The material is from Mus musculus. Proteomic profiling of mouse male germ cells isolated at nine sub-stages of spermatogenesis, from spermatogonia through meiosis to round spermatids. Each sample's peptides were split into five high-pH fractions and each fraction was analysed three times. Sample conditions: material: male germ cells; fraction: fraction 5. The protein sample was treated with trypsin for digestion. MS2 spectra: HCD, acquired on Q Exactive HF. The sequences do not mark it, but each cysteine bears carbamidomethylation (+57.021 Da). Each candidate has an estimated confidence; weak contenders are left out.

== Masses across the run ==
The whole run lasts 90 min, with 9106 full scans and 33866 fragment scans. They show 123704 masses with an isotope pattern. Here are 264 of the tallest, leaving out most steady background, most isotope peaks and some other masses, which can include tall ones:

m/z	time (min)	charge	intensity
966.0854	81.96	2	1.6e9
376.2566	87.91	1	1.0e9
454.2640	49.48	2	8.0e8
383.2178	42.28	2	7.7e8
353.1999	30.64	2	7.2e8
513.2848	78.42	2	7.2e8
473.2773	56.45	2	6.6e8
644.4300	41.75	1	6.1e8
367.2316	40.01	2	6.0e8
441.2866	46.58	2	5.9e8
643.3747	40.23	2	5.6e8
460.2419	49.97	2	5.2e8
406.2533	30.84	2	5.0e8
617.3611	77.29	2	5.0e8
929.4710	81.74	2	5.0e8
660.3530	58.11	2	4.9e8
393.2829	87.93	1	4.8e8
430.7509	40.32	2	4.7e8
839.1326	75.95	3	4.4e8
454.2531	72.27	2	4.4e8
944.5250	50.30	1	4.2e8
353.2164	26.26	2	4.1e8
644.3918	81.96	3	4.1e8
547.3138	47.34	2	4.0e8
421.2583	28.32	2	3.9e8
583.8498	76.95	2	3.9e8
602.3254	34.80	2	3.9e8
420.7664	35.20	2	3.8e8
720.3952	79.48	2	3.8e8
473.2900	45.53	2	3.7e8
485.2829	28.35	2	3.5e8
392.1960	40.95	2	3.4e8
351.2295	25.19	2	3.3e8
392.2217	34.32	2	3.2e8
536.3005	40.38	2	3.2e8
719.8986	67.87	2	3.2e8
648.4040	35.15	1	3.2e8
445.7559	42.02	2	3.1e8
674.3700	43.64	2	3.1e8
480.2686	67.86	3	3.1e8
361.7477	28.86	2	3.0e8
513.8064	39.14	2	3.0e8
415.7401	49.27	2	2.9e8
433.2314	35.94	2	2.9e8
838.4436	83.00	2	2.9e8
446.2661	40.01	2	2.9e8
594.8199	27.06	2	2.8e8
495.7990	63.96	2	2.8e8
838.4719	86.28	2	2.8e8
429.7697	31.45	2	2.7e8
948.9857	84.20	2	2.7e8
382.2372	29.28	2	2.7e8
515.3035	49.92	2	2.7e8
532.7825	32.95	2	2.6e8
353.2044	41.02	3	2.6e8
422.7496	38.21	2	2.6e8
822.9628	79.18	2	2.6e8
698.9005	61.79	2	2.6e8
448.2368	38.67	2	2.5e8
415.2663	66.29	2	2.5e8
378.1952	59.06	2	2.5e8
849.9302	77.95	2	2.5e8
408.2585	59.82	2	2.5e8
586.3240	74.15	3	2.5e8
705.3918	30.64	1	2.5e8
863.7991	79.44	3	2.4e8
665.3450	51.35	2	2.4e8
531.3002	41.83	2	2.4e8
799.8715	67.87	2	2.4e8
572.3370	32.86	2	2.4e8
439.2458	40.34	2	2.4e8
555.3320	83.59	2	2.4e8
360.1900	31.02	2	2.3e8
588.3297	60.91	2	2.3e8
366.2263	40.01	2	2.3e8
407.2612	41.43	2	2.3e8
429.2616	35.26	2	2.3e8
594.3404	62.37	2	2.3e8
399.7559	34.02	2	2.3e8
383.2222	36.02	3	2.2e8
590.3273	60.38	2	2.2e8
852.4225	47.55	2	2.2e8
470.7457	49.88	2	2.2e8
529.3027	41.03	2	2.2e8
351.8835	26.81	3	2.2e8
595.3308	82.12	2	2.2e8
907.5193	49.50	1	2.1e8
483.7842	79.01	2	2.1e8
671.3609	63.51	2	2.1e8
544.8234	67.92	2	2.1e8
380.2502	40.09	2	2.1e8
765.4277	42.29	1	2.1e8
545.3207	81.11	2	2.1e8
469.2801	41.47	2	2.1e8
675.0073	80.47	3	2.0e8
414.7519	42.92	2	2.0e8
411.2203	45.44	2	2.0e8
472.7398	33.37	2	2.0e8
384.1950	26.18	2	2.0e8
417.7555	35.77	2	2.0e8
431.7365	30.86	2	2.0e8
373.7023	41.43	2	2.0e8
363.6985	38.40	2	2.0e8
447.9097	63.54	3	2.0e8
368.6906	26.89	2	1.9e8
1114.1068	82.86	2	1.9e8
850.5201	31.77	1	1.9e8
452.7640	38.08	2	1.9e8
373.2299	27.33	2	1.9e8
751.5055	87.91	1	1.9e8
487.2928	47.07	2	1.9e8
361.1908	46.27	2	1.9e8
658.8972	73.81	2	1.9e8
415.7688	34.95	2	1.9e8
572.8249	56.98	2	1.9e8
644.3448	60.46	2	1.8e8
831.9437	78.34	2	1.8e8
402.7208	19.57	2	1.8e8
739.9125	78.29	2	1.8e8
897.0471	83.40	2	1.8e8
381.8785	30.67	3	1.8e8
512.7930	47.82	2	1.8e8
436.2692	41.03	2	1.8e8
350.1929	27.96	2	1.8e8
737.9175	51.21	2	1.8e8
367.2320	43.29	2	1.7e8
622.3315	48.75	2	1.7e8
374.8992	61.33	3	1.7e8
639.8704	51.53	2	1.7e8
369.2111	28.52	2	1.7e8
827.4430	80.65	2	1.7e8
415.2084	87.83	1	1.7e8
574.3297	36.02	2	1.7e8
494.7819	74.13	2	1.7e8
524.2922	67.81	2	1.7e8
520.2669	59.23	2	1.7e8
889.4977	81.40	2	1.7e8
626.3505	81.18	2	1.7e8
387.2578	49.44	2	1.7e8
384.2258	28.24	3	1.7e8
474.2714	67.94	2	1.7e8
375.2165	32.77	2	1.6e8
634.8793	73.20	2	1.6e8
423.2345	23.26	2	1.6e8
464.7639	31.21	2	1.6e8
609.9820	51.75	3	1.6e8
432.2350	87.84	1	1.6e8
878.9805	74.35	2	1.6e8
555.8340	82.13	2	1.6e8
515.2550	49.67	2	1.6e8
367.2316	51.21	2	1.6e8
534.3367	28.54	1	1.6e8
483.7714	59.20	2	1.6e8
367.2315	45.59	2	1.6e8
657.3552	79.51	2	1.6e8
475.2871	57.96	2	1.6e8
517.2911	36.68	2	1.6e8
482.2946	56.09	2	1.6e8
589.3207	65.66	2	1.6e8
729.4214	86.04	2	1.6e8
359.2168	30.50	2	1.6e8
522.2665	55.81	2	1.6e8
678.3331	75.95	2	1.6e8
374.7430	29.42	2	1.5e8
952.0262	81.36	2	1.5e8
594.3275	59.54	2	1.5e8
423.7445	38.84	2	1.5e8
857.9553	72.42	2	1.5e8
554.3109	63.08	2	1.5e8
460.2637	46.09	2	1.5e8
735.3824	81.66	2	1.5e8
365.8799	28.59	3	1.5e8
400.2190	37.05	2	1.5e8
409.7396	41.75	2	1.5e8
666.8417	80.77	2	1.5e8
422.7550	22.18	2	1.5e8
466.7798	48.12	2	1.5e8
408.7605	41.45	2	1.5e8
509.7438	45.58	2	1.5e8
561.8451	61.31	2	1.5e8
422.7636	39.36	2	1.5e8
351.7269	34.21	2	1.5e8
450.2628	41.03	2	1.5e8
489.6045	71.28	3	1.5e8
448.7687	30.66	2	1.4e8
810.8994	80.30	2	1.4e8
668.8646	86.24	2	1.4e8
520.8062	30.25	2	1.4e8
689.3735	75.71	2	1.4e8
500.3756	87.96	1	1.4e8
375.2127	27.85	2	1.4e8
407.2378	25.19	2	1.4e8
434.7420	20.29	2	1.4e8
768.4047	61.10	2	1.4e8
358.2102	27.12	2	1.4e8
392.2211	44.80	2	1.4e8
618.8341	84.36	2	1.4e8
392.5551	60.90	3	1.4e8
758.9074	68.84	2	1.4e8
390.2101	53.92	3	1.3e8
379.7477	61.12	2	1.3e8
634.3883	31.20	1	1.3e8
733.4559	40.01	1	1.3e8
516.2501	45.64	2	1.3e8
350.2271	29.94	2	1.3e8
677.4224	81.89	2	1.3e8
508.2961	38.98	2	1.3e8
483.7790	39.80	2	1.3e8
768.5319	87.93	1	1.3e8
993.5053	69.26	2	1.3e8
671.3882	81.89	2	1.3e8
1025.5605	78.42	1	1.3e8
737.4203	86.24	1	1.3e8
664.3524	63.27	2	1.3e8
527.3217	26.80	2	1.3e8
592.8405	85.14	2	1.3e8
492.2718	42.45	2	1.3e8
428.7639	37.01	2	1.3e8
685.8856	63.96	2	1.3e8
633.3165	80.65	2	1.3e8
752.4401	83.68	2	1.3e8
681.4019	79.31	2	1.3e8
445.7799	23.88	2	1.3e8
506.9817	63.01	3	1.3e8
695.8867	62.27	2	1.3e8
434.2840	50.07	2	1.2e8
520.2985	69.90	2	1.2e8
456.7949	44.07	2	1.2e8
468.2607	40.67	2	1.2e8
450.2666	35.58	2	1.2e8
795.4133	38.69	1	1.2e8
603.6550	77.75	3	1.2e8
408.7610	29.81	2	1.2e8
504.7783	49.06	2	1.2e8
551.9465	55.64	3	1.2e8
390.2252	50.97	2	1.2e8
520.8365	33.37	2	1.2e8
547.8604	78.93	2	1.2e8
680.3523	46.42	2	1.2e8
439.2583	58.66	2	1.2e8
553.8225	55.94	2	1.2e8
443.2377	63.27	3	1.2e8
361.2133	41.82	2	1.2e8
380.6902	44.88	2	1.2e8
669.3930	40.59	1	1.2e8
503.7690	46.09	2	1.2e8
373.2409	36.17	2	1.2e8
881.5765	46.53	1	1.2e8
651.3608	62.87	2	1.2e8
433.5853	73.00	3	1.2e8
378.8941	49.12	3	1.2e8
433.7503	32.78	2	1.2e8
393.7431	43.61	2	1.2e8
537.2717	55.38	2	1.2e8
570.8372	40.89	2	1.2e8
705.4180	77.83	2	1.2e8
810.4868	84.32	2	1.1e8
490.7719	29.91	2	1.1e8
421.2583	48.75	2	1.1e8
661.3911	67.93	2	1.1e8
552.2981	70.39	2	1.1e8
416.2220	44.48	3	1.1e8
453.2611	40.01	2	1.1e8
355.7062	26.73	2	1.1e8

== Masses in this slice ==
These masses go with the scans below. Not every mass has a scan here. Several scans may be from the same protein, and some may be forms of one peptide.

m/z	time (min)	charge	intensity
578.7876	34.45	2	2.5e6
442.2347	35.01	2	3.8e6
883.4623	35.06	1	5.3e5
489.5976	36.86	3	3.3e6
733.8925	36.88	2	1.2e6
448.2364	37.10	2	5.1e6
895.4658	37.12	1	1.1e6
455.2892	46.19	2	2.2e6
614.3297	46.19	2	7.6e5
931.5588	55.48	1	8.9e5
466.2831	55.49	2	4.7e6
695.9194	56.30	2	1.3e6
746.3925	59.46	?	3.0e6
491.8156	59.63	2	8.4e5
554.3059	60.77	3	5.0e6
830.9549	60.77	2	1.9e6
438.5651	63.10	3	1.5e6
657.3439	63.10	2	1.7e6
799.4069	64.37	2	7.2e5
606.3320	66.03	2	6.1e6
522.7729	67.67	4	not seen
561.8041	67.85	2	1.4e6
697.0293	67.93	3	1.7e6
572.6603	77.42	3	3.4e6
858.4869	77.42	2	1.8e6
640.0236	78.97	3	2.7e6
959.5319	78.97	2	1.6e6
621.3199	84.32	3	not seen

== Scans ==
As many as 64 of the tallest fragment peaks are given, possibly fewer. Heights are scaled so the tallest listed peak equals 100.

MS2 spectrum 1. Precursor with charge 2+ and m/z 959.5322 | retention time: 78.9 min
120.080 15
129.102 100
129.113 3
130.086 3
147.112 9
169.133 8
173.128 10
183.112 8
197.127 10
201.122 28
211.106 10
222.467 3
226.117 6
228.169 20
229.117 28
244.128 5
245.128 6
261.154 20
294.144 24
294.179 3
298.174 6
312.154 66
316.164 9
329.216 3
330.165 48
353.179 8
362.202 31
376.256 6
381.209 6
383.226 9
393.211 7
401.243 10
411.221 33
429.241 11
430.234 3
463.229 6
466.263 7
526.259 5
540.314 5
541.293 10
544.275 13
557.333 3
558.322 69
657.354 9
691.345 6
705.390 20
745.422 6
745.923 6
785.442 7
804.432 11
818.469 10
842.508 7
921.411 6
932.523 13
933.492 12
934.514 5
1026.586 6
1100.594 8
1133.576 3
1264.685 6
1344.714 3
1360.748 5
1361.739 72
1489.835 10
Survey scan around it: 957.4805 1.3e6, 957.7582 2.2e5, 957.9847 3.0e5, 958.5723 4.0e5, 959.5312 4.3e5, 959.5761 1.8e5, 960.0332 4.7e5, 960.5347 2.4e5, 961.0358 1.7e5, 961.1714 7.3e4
Annotation: 147.112: y1, 261.154: y2, 362.202: y3, 558.322: y5, 705.390: y6, 818.469: y7, 933.492: y8, 1264.685: y11, 1361.739: y12, 1489.835: y13, 745.422: y13++, 229.117: b2, 330.165: b3, 1100.594: b10, 1360.748: b12, 129.102: y1-H2O, 130.086: y1-NH3, 244.128: y2-NH3, 540.314: y5-H2O, 541.293: y5-NH3, 1344.714: y12-NH3, 211.106: b2-H2O, 312.154: b3-H2O, 411.221: b4-H2O, 201.122: a2, 169.133: int PV-CO, 197.127: int PV, 228.169: int VK, 245.128: int PF, 298.174: int PVT, 316.164: int PFA, 329.216: int TVK, 544.275: int PFAID, 657.354: int PFAIDI, 120.080: imm F, 745.923: y13++ iso1
Suggested sequence: EVTVKPFAIDIFPVTNK (confident, 99%)

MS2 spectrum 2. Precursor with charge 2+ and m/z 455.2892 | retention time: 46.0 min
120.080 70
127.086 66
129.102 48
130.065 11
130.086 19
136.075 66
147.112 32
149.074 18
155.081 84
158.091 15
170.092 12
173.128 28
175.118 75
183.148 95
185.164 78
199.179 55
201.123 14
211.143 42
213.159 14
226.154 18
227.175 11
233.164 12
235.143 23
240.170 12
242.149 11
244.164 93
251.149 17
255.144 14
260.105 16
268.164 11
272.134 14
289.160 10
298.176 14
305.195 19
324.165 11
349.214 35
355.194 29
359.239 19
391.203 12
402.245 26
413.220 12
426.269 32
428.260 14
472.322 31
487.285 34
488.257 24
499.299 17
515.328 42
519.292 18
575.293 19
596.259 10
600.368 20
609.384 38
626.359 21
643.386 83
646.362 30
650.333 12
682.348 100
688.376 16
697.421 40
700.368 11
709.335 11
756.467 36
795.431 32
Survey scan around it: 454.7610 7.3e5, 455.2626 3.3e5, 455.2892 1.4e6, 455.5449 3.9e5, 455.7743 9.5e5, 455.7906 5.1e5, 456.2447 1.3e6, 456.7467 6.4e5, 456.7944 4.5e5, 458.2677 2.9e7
Annotation: 147.112: y1, 244.164: y2, 487.285: y5, 600.368: y6, 697.421: y7, 349.214: y7++, 213.159: b2, 129.102: y1-H2O, 130.086: y1-NH3, 226.154: y2-H2O, 235.143: y5-H2O++, 185.164: a2
Suggested sequence: VLPLSGVPK (fairly confident, 85%)
Likely interfering peptide: GPIQILNR, charge 2, m/z 455.77; its peaks: 155.081: b2, 175.118: y1, 268.164: b3, 289.160: y2, 402.245: y3, 515.328: y4, 643.386: y5, 756.467: y6

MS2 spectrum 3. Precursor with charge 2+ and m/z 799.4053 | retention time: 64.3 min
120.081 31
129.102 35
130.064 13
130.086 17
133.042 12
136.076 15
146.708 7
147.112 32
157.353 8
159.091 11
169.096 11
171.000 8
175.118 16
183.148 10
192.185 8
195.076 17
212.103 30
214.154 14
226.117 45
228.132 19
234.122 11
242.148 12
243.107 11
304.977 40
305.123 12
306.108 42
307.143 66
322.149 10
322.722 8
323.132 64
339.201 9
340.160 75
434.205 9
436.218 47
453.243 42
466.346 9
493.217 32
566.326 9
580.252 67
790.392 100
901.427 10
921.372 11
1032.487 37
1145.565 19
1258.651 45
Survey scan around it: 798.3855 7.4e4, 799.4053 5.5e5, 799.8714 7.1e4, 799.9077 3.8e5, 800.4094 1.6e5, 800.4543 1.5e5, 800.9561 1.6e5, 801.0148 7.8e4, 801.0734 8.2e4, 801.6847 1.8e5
Annotation: 147.112: y1, 307.143: y2, 493.217: y3, 580.252: y4, 790.392: y6, 1032.487: y8, 1145.565: y9, 1258.651: y10, 212.103: b2, 340.160: b3, 453.243: b4, 566.326: b5, 129.102: y1-H2O, 130.086: y1-NH3, 901.427: y7-NH3, 195.076: b2-NH3, 322.149: b3-H2O, 323.132: b3-NH3, 436.218: b4-NH3, 214.154: int QL-CO, 226.117: int PQ, 228.132: int LN, 242.148: int QL, 243.107: int NQ, 339.201: int PQL, 133.042: imm C(cam), 159.091: imm W
Suggested sequence: NPQLLNQPISWCK (confident, 99%)

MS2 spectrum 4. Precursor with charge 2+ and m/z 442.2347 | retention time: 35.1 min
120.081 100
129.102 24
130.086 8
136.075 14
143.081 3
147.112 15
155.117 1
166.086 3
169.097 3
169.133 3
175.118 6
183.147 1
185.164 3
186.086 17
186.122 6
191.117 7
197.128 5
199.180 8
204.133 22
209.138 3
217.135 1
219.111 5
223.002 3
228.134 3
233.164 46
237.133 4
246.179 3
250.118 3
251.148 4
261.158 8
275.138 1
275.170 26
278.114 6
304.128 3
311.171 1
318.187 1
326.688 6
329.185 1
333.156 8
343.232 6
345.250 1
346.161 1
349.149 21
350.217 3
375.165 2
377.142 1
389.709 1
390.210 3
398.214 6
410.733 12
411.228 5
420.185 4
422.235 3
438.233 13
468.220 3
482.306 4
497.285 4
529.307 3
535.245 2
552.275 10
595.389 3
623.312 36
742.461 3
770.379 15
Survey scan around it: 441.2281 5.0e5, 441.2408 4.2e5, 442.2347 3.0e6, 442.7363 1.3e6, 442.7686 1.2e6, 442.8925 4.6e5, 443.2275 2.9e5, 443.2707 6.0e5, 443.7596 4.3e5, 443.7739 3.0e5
Annotation: 147.112: y1, 204.133: y2, 275.170: y3, 438.233: y4, 552.275: y5, 623.312: y6, 770.379: y7, 261.158: b2, 129.102: y1-H2O, 130.086: y1-NH3, 186.122: y2-H2O, 535.245: y5-NH3, 233.164: a2, 186.086: int AN, 191.117: int FA-CO, 219.111: int FA, 250.118: int NY-CO, 278.114: int NY, 333.156: int FAN, 349.149: int ANY, 420.185: int ANYA, 120.081: imm F, 136.075: imm Y
Suggested sequence: LFANYAGK (confident, 99%)

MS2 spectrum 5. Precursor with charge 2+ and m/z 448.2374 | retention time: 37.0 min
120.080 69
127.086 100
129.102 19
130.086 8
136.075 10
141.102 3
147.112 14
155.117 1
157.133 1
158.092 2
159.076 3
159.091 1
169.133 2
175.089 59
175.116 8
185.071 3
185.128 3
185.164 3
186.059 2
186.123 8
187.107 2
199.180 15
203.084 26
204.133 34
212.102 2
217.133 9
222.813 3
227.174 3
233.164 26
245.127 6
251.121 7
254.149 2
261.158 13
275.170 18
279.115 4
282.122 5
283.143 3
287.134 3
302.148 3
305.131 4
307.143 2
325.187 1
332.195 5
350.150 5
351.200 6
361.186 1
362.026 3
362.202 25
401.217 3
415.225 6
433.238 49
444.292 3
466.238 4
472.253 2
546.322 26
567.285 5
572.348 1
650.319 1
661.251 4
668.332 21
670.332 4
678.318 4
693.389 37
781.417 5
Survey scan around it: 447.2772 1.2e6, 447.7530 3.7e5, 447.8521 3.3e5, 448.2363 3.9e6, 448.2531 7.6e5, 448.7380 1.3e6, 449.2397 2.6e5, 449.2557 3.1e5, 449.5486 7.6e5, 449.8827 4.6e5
Annotation: 147.112: y1, 204.133: y2, 275.170: y3, 362.202: y4, 433.238: y5, 546.322: y6, 693.389: y7, 203.084: b2, 350.150: b3, 129.102: y1-H2O, 130.086: y1-NH3, 186.123: y2-H2O, 187.107: y2-NH3, 415.225: y5-H2O, 185.071: b2-H2O, 175.089: a2, 157.133: int IA-CO, 159.076: int AS, 185.128: int IA, 233.164: int FI-CO, 251.121: int MF-CO, 261.158: int FI, 279.115: int MF, 287.134: int ASAG, 332.195: int FIA, 120.080: imm F
Suggested sequence: AMFIASAGK (confident, 99%)

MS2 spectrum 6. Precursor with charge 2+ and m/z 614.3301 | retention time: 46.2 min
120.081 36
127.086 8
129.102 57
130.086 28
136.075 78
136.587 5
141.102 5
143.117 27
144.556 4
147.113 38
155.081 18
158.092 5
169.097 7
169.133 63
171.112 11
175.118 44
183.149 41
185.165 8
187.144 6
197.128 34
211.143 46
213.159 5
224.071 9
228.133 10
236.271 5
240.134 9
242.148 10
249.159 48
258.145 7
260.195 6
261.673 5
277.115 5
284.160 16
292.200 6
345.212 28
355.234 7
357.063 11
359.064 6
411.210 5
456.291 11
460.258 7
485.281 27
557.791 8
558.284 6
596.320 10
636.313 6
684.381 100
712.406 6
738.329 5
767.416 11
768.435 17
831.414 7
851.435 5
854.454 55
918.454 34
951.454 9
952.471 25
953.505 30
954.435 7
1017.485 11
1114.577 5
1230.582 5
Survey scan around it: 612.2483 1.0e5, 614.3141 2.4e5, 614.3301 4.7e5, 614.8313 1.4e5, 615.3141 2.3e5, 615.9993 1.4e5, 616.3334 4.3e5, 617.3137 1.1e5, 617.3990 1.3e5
Annotation: 175.118: y1, 456.291: y4, 684.381: y6, 831.414: y7, 918.454: y8, 1114.577: y10, 557.791: y10++, 211.143: b2, 158.092: y1-NH3, 767.416: y7-CH4SO, 854.454: y8-CH4SO, 292.200: b3-H2O, 183.149: a2, 284.160: int PVS
Suggested sequence: LPVSM(ox)PMPIAR (confident, 99%)

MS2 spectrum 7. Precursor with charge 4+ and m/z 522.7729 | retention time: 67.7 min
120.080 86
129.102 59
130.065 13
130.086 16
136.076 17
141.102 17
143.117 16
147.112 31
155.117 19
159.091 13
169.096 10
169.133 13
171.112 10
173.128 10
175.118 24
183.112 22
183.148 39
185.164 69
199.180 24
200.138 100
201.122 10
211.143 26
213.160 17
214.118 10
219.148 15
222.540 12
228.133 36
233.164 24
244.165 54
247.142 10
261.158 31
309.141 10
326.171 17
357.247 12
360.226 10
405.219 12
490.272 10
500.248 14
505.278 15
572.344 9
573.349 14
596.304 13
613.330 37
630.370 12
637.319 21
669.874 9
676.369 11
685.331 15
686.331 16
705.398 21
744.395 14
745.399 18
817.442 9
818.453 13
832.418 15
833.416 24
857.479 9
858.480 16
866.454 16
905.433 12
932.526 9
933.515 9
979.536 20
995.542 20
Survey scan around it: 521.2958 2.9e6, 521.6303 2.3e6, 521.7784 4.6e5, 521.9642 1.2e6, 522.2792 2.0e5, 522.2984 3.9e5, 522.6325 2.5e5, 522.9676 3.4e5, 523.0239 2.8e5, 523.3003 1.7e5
Annotation: 147.112: y1, 244.165: y2, 500.248: b4, 613.330: b5, 129.102: y1-H2O, 130.086: y1-NH3, 120.080: b2-H2O++, 596.304: b5-NH3, 159.091: imm W
Suggested sequence: KQENLMPAVHWWQPVPK (fairly confident, 90%)

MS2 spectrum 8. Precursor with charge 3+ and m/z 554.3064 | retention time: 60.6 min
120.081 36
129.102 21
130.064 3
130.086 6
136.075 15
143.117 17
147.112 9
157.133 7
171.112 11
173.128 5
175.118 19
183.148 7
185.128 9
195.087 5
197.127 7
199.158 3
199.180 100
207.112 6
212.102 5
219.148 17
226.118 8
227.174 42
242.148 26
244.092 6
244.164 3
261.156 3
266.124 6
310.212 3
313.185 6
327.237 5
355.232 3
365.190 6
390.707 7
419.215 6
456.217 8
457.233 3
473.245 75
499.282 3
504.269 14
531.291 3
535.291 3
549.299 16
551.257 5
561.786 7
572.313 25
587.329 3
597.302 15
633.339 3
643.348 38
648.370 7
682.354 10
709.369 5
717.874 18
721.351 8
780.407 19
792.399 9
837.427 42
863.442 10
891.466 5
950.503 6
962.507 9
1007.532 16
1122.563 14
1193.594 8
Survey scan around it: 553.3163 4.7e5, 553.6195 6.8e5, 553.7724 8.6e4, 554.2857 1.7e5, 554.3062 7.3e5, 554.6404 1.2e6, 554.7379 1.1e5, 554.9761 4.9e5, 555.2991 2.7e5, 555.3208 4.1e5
Annotation: 175.118: y1, 473.245: y4, 572.313: y5, 643.348: y6, 780.407: y7, 390.707: y7++, 837.427: y8, 419.215: y8++, 950.503: y9, 1007.532: y10, 504.269: y10++, 1122.563: y11, 561.786: y11++, 1193.594: y12, 597.302: y12++, 682.354: y14++, 717.874: y15++, 227.174: b2, 355.232: b4, 456.217: y4-NH3, 199.180: a2, 327.237: a4, 143.117: int GL-CO, 157.133: int LA-CO, 171.112: int GL, 185.128: int LA, 195.087: int GH, 197.127: int VP, 212.102: int PN, 242.148: int LAG, 244.092: int ADG, 266.124: int GHA, 313.185: int AGLA, 365.190: int GLGH
Suggested sequence: LLAGLADGLGHAVPNSR (confident, 99%)

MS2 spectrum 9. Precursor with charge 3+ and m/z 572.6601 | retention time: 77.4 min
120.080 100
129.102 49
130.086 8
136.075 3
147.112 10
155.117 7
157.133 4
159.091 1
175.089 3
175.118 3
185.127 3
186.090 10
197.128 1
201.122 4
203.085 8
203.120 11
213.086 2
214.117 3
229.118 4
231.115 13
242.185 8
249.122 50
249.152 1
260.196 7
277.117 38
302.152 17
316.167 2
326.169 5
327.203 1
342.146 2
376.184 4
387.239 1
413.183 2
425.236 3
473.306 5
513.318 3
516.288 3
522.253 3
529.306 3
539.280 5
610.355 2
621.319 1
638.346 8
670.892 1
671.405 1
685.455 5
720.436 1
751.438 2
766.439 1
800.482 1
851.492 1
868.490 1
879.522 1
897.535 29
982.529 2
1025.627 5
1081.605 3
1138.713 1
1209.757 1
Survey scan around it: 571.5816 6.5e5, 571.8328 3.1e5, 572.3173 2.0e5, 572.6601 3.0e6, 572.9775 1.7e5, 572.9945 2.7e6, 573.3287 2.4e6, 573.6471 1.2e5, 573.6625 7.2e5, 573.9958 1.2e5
Annotation: 147.112: y1, 260.196: y2, 473.306: y4, 685.455: y6, 800.482: y7, 897.535: y8, 1025.627: y9, 513.318: y9++, 1138.713: y10, 1209.757: y11, 670.892: y12++, 720.436: y13++, 277.117: b2, 376.184: b3, 129.102: y1-H2O, 130.086: y1-NH3, 242.185: y2-H2O, 879.522: y8-H2O, 249.122: a2, 157.133: int AL-CO, 175.089: int MA-CO, 185.127: int AL, 201.122: int EV-CO, 203.085: int MA, 203.120: int VM-CO, 213.086: int PD, 214.117: int VN, 229.118: int EV, 231.115: int VM, 302.152: int VMA, 316.167: int MAL, 326.169: int PDL, 327.203: int LVN, 425.236: int PDLV, 539.280: int PDLVN, 638.346: int PDLVNV, 120.080: imm F
Suggested sequence: FEVMALKPDLVNVIK (confident, 99%)

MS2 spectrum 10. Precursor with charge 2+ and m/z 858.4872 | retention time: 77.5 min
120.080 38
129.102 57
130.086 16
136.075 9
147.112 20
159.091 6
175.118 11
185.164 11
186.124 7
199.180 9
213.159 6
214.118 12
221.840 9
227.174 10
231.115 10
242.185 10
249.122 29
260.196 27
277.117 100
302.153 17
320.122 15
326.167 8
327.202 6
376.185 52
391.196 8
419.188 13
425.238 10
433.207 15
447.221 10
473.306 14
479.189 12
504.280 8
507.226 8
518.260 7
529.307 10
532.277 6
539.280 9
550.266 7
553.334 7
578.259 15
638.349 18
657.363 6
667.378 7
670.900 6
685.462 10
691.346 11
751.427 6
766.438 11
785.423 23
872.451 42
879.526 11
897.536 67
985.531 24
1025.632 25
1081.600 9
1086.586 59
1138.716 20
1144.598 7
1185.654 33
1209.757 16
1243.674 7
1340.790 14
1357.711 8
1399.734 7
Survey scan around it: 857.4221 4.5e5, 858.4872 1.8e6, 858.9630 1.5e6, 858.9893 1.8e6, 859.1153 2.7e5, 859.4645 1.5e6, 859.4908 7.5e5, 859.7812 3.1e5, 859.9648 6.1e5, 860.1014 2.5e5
The same neutral mass as scan 9, at another charge and at about the same time. Recurring here: scan 9's y2, y4, y6, y8, y9, y10, y11 and y12++.
Annotation: 147.112: y1, 260.196: y2, 473.306: y4, 685.462: y6, 897.536: y8, 1025.632: y9, 1138.716: y10, 1209.757: y11, 1340.790: y12, 670.900: y12++, 277.117: b2, 376.185: b3, 507.226: b4, 578.259: b5, 691.346: b6, 1144.598: b10, 1243.674: b11, 1357.711: b12, 129.102: y1-H2O, 130.086: y1-NH3, 242.185: y2-H2O, 879.526: y8-H2O, 249.122: a2, 550.266: a5, 185.164: int LV-CO, 186.124: int VN-CO, 213.159: int LV, 214.118: int VN, 231.115: int VM, 302.153: int VMA, 326.167: int PDL, 327.202: int LVN, 425.238: int PDLV, 539.280: int PDLVN, 638.349: int PDLVNV, 120.080: imm F
Suggested sequence: FEVMALKPDLVNVIK (confident, 99%)

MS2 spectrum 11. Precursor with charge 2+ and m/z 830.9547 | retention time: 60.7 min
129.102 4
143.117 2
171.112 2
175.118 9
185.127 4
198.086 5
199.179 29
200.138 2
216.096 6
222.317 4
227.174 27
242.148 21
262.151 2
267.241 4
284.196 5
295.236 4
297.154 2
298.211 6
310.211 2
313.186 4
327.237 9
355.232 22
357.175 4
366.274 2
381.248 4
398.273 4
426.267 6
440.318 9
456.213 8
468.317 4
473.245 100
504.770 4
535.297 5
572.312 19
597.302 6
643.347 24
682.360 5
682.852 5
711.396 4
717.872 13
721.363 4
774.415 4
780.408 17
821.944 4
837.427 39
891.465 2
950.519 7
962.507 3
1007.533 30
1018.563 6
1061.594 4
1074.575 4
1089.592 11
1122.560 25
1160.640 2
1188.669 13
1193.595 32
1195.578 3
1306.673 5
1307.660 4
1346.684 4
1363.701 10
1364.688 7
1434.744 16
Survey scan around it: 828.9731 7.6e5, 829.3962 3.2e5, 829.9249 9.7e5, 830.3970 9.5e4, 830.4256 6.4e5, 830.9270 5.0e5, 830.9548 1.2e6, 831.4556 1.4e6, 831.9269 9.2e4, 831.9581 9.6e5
Same neutral mass as scan 8, at another charge and at about the same time. The peaks in common include that scan's y8, y9, y10, y11, y12, y12++, y14++ and y15++.
Annotation: 175.118: y1, 262.151: y2, 473.245: y4, 572.312: y5, 643.347: y6, 780.408: y7, 837.427: y8, 950.519: y9, 1007.533: y10, 1122.560: y11, 1193.595: y12, 597.302: y12++, 1306.673: y13, 1363.701: y14, 682.360: y14++, 1434.744: y15, 717.872: y15++, 774.415: y16++, 227.174: b2, 298.211: b3, 355.232: b4, 468.317: b5, 711.396: b8, 1018.563: b11, 1089.592: b12, 1188.669: b13, 456.213: y4-NH3, 1346.684: y14-NH3, 199.179: a2, 327.237: a4, 440.318: a5, 821.944: p-H2O++, 143.117: int GL-CO, 171.112: int GL, 185.127: int LA, 242.148: int LAG, 313.186: int AGLA, 357.175: int GLAD
Suggested sequence: LLAGLADGLGHAVPNSR (confident, 99%)

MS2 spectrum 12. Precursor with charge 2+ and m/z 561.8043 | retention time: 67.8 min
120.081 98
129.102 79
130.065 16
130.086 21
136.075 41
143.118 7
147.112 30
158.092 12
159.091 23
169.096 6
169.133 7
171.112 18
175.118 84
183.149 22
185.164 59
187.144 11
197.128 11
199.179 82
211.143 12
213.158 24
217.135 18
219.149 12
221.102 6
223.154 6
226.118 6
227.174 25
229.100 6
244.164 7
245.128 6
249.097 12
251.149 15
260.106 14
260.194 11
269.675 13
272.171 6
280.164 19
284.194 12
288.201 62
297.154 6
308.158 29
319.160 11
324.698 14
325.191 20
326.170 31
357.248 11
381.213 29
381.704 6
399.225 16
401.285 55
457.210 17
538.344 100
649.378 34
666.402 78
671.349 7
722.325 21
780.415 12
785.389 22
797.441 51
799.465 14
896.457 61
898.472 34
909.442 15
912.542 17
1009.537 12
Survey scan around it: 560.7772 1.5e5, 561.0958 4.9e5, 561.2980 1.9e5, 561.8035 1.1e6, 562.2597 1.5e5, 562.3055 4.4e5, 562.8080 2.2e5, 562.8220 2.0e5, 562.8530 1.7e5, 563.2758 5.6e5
Annotation: 175.118: y1, 288.201: y2, 401.285: y3, 538.344: y4, 269.675: y4++, 666.402: y5, 797.441: y6, 399.225: y6++, 326.170: b3, 457.210: b4, 722.325: b6, 158.092: y1-NH3, 649.378: y5-NH3, 325.191: y5-NH3++, 780.415: y6-NH3, 308.158: b3-H2O
Suggested sequence: (pyro)-QTLMQHILR (confident, 99%)

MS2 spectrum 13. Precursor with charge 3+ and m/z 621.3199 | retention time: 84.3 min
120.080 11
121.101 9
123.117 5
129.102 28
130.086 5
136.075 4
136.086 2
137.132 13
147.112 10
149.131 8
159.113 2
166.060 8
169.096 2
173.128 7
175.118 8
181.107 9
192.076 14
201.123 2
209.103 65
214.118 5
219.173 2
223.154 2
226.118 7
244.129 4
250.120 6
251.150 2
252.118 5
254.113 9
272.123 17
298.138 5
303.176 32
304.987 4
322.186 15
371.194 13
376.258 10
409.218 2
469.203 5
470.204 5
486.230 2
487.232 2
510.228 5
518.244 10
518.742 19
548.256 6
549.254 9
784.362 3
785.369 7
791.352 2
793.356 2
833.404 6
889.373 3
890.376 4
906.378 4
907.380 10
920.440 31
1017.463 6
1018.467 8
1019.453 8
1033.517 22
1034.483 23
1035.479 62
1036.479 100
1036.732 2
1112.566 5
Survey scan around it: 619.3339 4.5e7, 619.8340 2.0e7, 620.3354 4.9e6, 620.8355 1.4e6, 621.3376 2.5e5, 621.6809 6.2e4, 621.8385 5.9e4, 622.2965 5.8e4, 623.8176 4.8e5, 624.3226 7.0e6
Annotation: no ion series assigned
Suggested sequence: no peptide assigned

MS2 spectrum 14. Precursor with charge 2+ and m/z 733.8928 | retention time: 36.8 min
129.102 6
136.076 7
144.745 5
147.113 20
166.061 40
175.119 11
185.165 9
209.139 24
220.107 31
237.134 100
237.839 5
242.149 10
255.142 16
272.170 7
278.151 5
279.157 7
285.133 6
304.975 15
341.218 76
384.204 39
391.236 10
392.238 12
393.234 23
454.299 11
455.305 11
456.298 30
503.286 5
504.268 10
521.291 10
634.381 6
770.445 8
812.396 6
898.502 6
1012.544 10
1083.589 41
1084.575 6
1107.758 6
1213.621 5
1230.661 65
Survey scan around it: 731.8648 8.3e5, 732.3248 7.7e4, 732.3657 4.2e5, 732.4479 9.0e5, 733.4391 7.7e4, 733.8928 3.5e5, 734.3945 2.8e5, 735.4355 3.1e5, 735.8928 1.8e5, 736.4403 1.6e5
Annotation: 175.119: y1, 456.298: y4, 770.445: y7, 898.502: y8, 1012.544: y9, 1083.589: y10, 1230.661: y11, 237.134: b2, 384.204: b3, 1213.621: y11-NH3, 209.139: a2, 285.133: int HF
Suggested sequence: VHFANQSVQPLAR (confident, 99%)

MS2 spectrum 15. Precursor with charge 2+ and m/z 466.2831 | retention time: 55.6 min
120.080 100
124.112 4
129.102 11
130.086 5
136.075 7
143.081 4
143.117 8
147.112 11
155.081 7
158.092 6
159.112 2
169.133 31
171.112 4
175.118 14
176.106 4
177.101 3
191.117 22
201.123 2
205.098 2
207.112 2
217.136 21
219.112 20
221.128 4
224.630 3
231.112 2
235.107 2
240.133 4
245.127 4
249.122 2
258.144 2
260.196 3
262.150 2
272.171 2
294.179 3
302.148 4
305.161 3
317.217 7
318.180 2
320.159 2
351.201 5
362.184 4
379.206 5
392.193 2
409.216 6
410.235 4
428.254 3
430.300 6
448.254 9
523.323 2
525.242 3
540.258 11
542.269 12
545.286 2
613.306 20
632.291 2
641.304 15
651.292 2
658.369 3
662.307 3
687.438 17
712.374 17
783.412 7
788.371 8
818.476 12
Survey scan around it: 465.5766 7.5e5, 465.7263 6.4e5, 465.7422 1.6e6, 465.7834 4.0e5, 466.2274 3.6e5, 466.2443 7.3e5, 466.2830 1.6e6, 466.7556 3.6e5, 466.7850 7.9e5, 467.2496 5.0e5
Annotation: 147.112: y1, 260.196: y2, 317.217: y3, 430.300: y4, 687.438: y7, 818.476: y8, 302.148: b3, 129.102: y1-H2O, 130.086: y1-NH3, 217.136: a2
Suggested sequence: IMGTVLGIK (confident, 99%)
Likely interfering peptide: FAVAYGFR, charge 2, m/z 465.74; its peaks: 175.118: y1, 219.112: b2, 318.180: b3, 379.206: y3, 542.269: y4, 613.306: y5, 712.374: y6, 783.412: y7

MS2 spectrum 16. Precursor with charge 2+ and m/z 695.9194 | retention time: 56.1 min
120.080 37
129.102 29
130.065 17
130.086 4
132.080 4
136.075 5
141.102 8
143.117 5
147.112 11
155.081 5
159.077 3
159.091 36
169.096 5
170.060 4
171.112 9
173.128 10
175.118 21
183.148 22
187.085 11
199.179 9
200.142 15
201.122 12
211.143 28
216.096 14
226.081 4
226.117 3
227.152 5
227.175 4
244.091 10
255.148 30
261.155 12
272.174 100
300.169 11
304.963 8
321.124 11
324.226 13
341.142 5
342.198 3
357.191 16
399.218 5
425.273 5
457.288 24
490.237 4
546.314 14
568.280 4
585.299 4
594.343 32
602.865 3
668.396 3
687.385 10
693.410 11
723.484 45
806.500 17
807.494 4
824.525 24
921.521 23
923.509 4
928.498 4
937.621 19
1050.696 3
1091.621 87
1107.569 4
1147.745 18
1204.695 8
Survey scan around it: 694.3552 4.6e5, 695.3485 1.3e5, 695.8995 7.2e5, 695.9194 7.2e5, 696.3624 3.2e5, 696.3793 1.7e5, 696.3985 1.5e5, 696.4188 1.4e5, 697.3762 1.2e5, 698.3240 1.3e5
Annotation: 175.118: y1, 723.484: y6, 824.525: y7, 937.621: y8, 1050.696: y9, 1147.745: y10, 244.091: b2, 341.142: b3, 807.494: y7-NH3, 226.081: b2-H2O, 216.096: a2
Suggested sequence: NEPLLTPIPLKR (confident, 99%)

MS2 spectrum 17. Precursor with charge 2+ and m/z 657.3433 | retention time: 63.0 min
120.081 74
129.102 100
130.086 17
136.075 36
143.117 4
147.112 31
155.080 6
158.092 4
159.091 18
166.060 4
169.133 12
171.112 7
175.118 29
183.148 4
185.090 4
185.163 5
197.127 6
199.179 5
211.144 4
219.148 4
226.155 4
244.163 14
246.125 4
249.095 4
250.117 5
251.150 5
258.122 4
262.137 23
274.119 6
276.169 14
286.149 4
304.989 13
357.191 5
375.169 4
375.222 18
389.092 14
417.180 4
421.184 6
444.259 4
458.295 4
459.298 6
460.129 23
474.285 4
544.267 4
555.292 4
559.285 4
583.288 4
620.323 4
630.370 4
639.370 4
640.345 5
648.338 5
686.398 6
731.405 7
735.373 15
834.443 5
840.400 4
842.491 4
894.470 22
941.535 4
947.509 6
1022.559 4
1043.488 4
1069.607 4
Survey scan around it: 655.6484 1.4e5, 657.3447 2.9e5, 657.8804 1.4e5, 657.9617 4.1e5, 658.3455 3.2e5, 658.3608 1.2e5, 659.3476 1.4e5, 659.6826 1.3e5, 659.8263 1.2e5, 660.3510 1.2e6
Annotation: 147.112: y1, 262.137: y2, 375.222: y3, 474.285: y4, 731.405: y6, 894.470: y7, 1022.559: y8, 583.288: b5, 840.400: b7, 129.102: y1-H2O, 130.086: y1-NH3, 620.323: y10-NH3++, 274.119: b3-H2O, 555.292: a5, 648.338: p-H2O++, 357.191: int AWV, 421.184: int YAW, 120.081: imm F, 136.075: imm Y, 159.091: imm W
Suggested sequence: GSFKYAWVLDK (confident, 99%)

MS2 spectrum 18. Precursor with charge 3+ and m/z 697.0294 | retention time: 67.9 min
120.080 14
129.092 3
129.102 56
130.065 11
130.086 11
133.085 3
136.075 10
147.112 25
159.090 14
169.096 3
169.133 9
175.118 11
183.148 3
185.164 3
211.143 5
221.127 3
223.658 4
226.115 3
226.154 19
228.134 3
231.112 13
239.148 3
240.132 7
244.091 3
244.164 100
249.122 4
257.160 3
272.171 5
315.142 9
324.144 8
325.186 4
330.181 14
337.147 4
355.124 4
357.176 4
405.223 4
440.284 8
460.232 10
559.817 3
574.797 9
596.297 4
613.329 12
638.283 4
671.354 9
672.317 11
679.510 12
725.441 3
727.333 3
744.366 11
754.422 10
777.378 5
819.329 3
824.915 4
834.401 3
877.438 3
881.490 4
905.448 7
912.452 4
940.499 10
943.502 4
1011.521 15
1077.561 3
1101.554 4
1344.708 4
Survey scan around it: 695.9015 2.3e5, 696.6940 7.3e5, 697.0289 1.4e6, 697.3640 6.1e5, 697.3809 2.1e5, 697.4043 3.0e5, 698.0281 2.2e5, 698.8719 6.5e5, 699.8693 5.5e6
Annotation: 147.112: y1, 244.164: y2, 440.284: y4, 754.422: y6, 940.499: y7, 1077.561: y8, 1344.708: y11, 257.160: b2, 613.329: b5, 744.366: b6, 912.452: b8, 1011.521: b9, 574.797: b10++, 824.915: b13++, 129.102: y1-H2O, 130.086: y1-NH3, 226.154: y2-H2O, 239.148: b2-H2O, 240.132: b2-NH3, 120.080: b2-H2O++, 596.297: b5-NH3, 727.333: b6-NH3, 169.096: int PA, 226.115: int QP, 228.134: int NL, 244.091: int EN, 315.142: int WQ, 324.144: int HW, 325.186: int QPV, 357.176: int ENL, 405.223: int PAVH, 638.283: int HWWQ, 777.378: int PAVHWW, 159.090: imm W
Suggested sequence: KQENLMPAVHWWQPVPK as its M+1 isotope (confident, 99%)

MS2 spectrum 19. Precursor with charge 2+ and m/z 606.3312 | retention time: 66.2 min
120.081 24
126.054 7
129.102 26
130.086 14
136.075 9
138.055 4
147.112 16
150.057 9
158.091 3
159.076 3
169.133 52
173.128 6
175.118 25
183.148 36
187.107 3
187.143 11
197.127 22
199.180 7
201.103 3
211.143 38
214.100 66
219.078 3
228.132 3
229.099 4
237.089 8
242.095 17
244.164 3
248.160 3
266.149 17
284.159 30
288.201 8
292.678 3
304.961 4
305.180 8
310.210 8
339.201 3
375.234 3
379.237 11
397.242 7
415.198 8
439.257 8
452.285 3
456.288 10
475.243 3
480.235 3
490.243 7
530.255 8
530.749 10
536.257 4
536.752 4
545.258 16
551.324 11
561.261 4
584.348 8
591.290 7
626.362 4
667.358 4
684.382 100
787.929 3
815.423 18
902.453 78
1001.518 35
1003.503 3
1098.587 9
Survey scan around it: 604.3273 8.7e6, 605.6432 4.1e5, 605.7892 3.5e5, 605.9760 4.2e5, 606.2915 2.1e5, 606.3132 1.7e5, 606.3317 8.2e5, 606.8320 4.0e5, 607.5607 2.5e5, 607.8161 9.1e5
Compared with scan 6, the neutral mass is about 16.00 Da lighter. Shared peaks include that scan's b2, y1, y4 and y6. Shifted by that mass: that scan's y7 to 815.423, y8 to 902.453, y10 to 1098.587.
Annotation: 175.118: y1, 456.288: y4, 684.382: y6, 815.423: y7, 902.453: y8, 1001.518: y9, 1098.587: y10, 211.143: b2, 310.210: b3, 397.242: b4, 158.091: y1-NH3, 667.358: y6-NH3, 379.237: b4-H2O, 183.148: a2, 169.133: int PV-CO, 187.107: int VS, 197.127: int PV, 201.103: int MP-CO, 219.078: int SM, 229.099: int MP, 266.149: int PVS-H2O, 284.159: int PVS, 415.198: int PVSM
Suggested sequence: LPVSMPMPIAR (confident, 99%)

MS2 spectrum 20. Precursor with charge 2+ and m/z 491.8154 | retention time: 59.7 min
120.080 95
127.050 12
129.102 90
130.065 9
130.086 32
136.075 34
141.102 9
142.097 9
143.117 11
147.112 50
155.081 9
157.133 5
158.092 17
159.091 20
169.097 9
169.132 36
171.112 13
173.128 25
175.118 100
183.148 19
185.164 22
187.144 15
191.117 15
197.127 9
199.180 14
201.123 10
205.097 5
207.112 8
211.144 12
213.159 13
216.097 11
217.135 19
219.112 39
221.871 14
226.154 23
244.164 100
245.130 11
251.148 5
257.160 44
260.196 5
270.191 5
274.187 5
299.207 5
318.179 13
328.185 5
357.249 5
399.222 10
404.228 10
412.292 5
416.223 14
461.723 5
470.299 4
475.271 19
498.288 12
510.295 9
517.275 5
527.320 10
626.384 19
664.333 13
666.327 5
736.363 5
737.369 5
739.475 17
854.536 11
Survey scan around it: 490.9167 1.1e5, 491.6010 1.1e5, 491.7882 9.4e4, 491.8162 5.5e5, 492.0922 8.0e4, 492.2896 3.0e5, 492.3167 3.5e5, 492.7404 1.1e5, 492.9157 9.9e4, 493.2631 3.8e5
Annotation: 147.112: y1, 244.164: y2, 357.249: y3, 854.536: y8, 299.207: b3, 412.292: b4, 527.320: b5, 626.384: b6, 739.475: b7, 129.102: y1-H2O, 130.086: y1-NH3, 226.154: y2-H2O, 169.097: b2-NH3, 510.295: b5-NH3, 328.185: int LDV, 399.222: int GLLD
Suggested sequence: KGLLDVLPK (confident, 99%)

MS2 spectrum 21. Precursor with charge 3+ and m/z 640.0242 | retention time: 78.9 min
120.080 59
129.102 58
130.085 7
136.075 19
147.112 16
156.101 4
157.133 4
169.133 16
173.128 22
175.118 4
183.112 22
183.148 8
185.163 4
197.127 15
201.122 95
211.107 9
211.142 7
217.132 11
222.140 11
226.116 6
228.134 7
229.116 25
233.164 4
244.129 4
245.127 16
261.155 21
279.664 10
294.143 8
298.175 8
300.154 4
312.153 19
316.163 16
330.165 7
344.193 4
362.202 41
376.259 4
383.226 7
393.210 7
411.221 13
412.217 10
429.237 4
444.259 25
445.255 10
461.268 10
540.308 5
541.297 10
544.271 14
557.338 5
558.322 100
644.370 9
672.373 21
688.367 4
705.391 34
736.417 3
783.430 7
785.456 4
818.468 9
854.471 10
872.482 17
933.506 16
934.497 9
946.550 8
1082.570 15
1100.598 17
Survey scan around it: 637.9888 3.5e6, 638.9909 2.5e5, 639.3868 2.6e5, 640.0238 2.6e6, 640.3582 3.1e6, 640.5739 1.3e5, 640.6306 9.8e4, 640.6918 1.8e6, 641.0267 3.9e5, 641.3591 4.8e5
Same neutral mass as scan 1, in a different charge state and at about the same time. The peaks in common include scan 1's b10, y1, y2, y3, y5, y6, y7 and y8.
Annotation: 147.112: y1, 261.155: y2, 362.202: y3, 461.268: y4, 558.322: y5, 279.664: y5++, 705.391: y6, 818.468: y7, 933.506: y8, 229.116: b2, 330.165: b3, 429.237: b4, 557.338: b5, 872.482: b8, 1100.598: b10, 129.102: y1-H2O, 130.085: y1-NH3, 244.129: y2-NH3, 344.193: y3-H2O, 541.297: y5-NH3, 688.367: y6-NH3, 736.417: y13-H2O++, 211.107: b2-H2O, 312.153: b3-H2O, 411.221: b4-H2O, 540.308: b5-NH3, 783.430: b7-H2O, 854.471: b8-H2O, 1082.570: b10-H2O, 672.373: b12-NH3++, 201.122: a2, 169.133: int PV-CO, 197.127: int PV, 217.132: int PF-CO, 245.127: int PF, 298.175: int PVT, 300.154: int AID, 316.163: int PFA, 412.217: int PVTN, 444.259: int KPFA, 544.271: int PFAID, 120.080: imm F
Suggested sequence: EVTVKPFAIDIFPVTNK (confident, 99%)

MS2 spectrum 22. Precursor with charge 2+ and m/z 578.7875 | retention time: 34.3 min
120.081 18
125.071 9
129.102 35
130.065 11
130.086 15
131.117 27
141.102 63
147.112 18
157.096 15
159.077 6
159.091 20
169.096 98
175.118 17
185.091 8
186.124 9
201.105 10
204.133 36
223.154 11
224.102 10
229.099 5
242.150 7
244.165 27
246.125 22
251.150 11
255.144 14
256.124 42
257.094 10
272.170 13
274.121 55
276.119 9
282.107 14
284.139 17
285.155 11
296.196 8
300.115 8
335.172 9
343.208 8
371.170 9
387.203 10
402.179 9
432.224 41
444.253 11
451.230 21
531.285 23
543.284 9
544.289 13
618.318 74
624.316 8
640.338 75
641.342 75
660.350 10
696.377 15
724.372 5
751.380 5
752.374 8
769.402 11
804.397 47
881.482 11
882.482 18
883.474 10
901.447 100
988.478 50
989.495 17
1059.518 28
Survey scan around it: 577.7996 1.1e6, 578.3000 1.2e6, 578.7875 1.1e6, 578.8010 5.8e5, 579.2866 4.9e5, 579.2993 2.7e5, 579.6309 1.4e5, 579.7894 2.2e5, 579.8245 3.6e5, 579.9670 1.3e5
Annotation: 175.118: y1, 272.170: y2, 343.208: y3, 444.253: y4, 531.285: y5, 618.318: y6, 804.397: y7, 901.447: y8, 451.230: y8++, 988.478: y9, 1059.518: y10, 169.096: b2, 256.124: b3, 255.144: y2-NH3, 335.172: b4-H2O, 141.102: a2, 157.096: int SP-CO, 159.077: int AS, 185.091: int SP, 276.119: int SST, 284.139: int PW, 371.170: int SPW, 159.091: imm W
Suggested sequence: PASPWSSTAPR (confident, 99%)

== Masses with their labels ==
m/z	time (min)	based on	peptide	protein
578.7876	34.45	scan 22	PASPWSSTAPR	Tnrc6b
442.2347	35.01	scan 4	LFANYAGK	Pola1
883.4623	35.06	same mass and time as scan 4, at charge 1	LFANYAGK	Pola1
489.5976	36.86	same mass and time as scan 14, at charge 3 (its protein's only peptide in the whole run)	VHFANQSVQPLAR	Cfap36 (rests on one peptide)
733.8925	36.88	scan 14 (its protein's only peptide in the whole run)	VHFANQSVQPLAR	Cfap36 (rests on one peptide)
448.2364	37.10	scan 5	AMFIASAGK	Pola1
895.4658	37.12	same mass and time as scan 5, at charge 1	AMFIASAGK	Pola1
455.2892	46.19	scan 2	VLPLSGVPK	Kmt2a
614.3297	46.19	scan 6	LPVSM(ox)PMPIAR	Map3k4
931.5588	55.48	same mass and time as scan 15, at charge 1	IMGTVLGIK	Map3k4
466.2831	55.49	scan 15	IMGTVLGIK	Map3k4
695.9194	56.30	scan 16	NEPLLTPIPLKR	Pola1
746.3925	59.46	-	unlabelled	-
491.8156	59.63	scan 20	KGLLDVLPK	Ubr5
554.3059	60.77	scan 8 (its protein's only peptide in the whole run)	LLAGLADGLGHAVPNSR	Mrpl50 (rests on one peptide)
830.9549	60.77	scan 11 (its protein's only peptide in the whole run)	LLAGLADGLGHAVPNSR	Mrpl50 (rests on one peptide)
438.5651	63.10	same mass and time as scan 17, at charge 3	GSFKYAWVLDK	Eef1a1 (or a close relative)
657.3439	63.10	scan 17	GSFKYAWVLDK	Eef1a1 (or a close relative)
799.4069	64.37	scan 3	NPQLLNQPISWCK	Pola1
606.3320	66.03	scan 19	LPVSMPMPIAR	Map3k4
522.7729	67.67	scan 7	KQENLMPAVHWWQPVPK	Sumf2
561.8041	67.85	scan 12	(pyro)-QTLMQHILR	Ubr5
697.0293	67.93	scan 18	KQENLMPAVHWWQPVPK as its M+1 isotope	Sumf2
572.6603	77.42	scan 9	FEVMALKPDLVNVIK	Pola1
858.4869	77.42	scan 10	FEVMALKPDLVNVIK	Pola1
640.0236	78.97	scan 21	EVTVKPFAIDIFPVTNK	Sumf2
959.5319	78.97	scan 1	EVTVKPFAIDIFPVTNK	Sumf2
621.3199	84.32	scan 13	unlabelled	-

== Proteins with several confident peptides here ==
- Scans 1, 7, 18 and 21: 2 peptides of Inactive C-alpha-formylglycine-generating enzyme 2 (Sumf2, Q8BPG6). These scans cover residues 64-80 and 114-130 of its 308 residues.
- Scans 3, 4, 5, 9, 10 and 16: 5 peptides of DNA polymerase alpha catalytic subunit (Pola1, P33609). These scans cover residues 142-150, 220-231, 507-534 and 1457-1464 of its 1465 residues.
- Scans 6, 15 and 19: 2 peptides of Mitogen-activated protein kinase kinase kinase 4 (Map3k4, O08648). These scans cover residues 191-201 and 402-410 of its 1597 residues.
- Scans 12 and 20: 2 peptides of E3 ubiquitin-protein ligase UBR5 (Ubr5, Q80TP3). These scans cover residues 868-876 and 2649-2657 of its 2792 residues.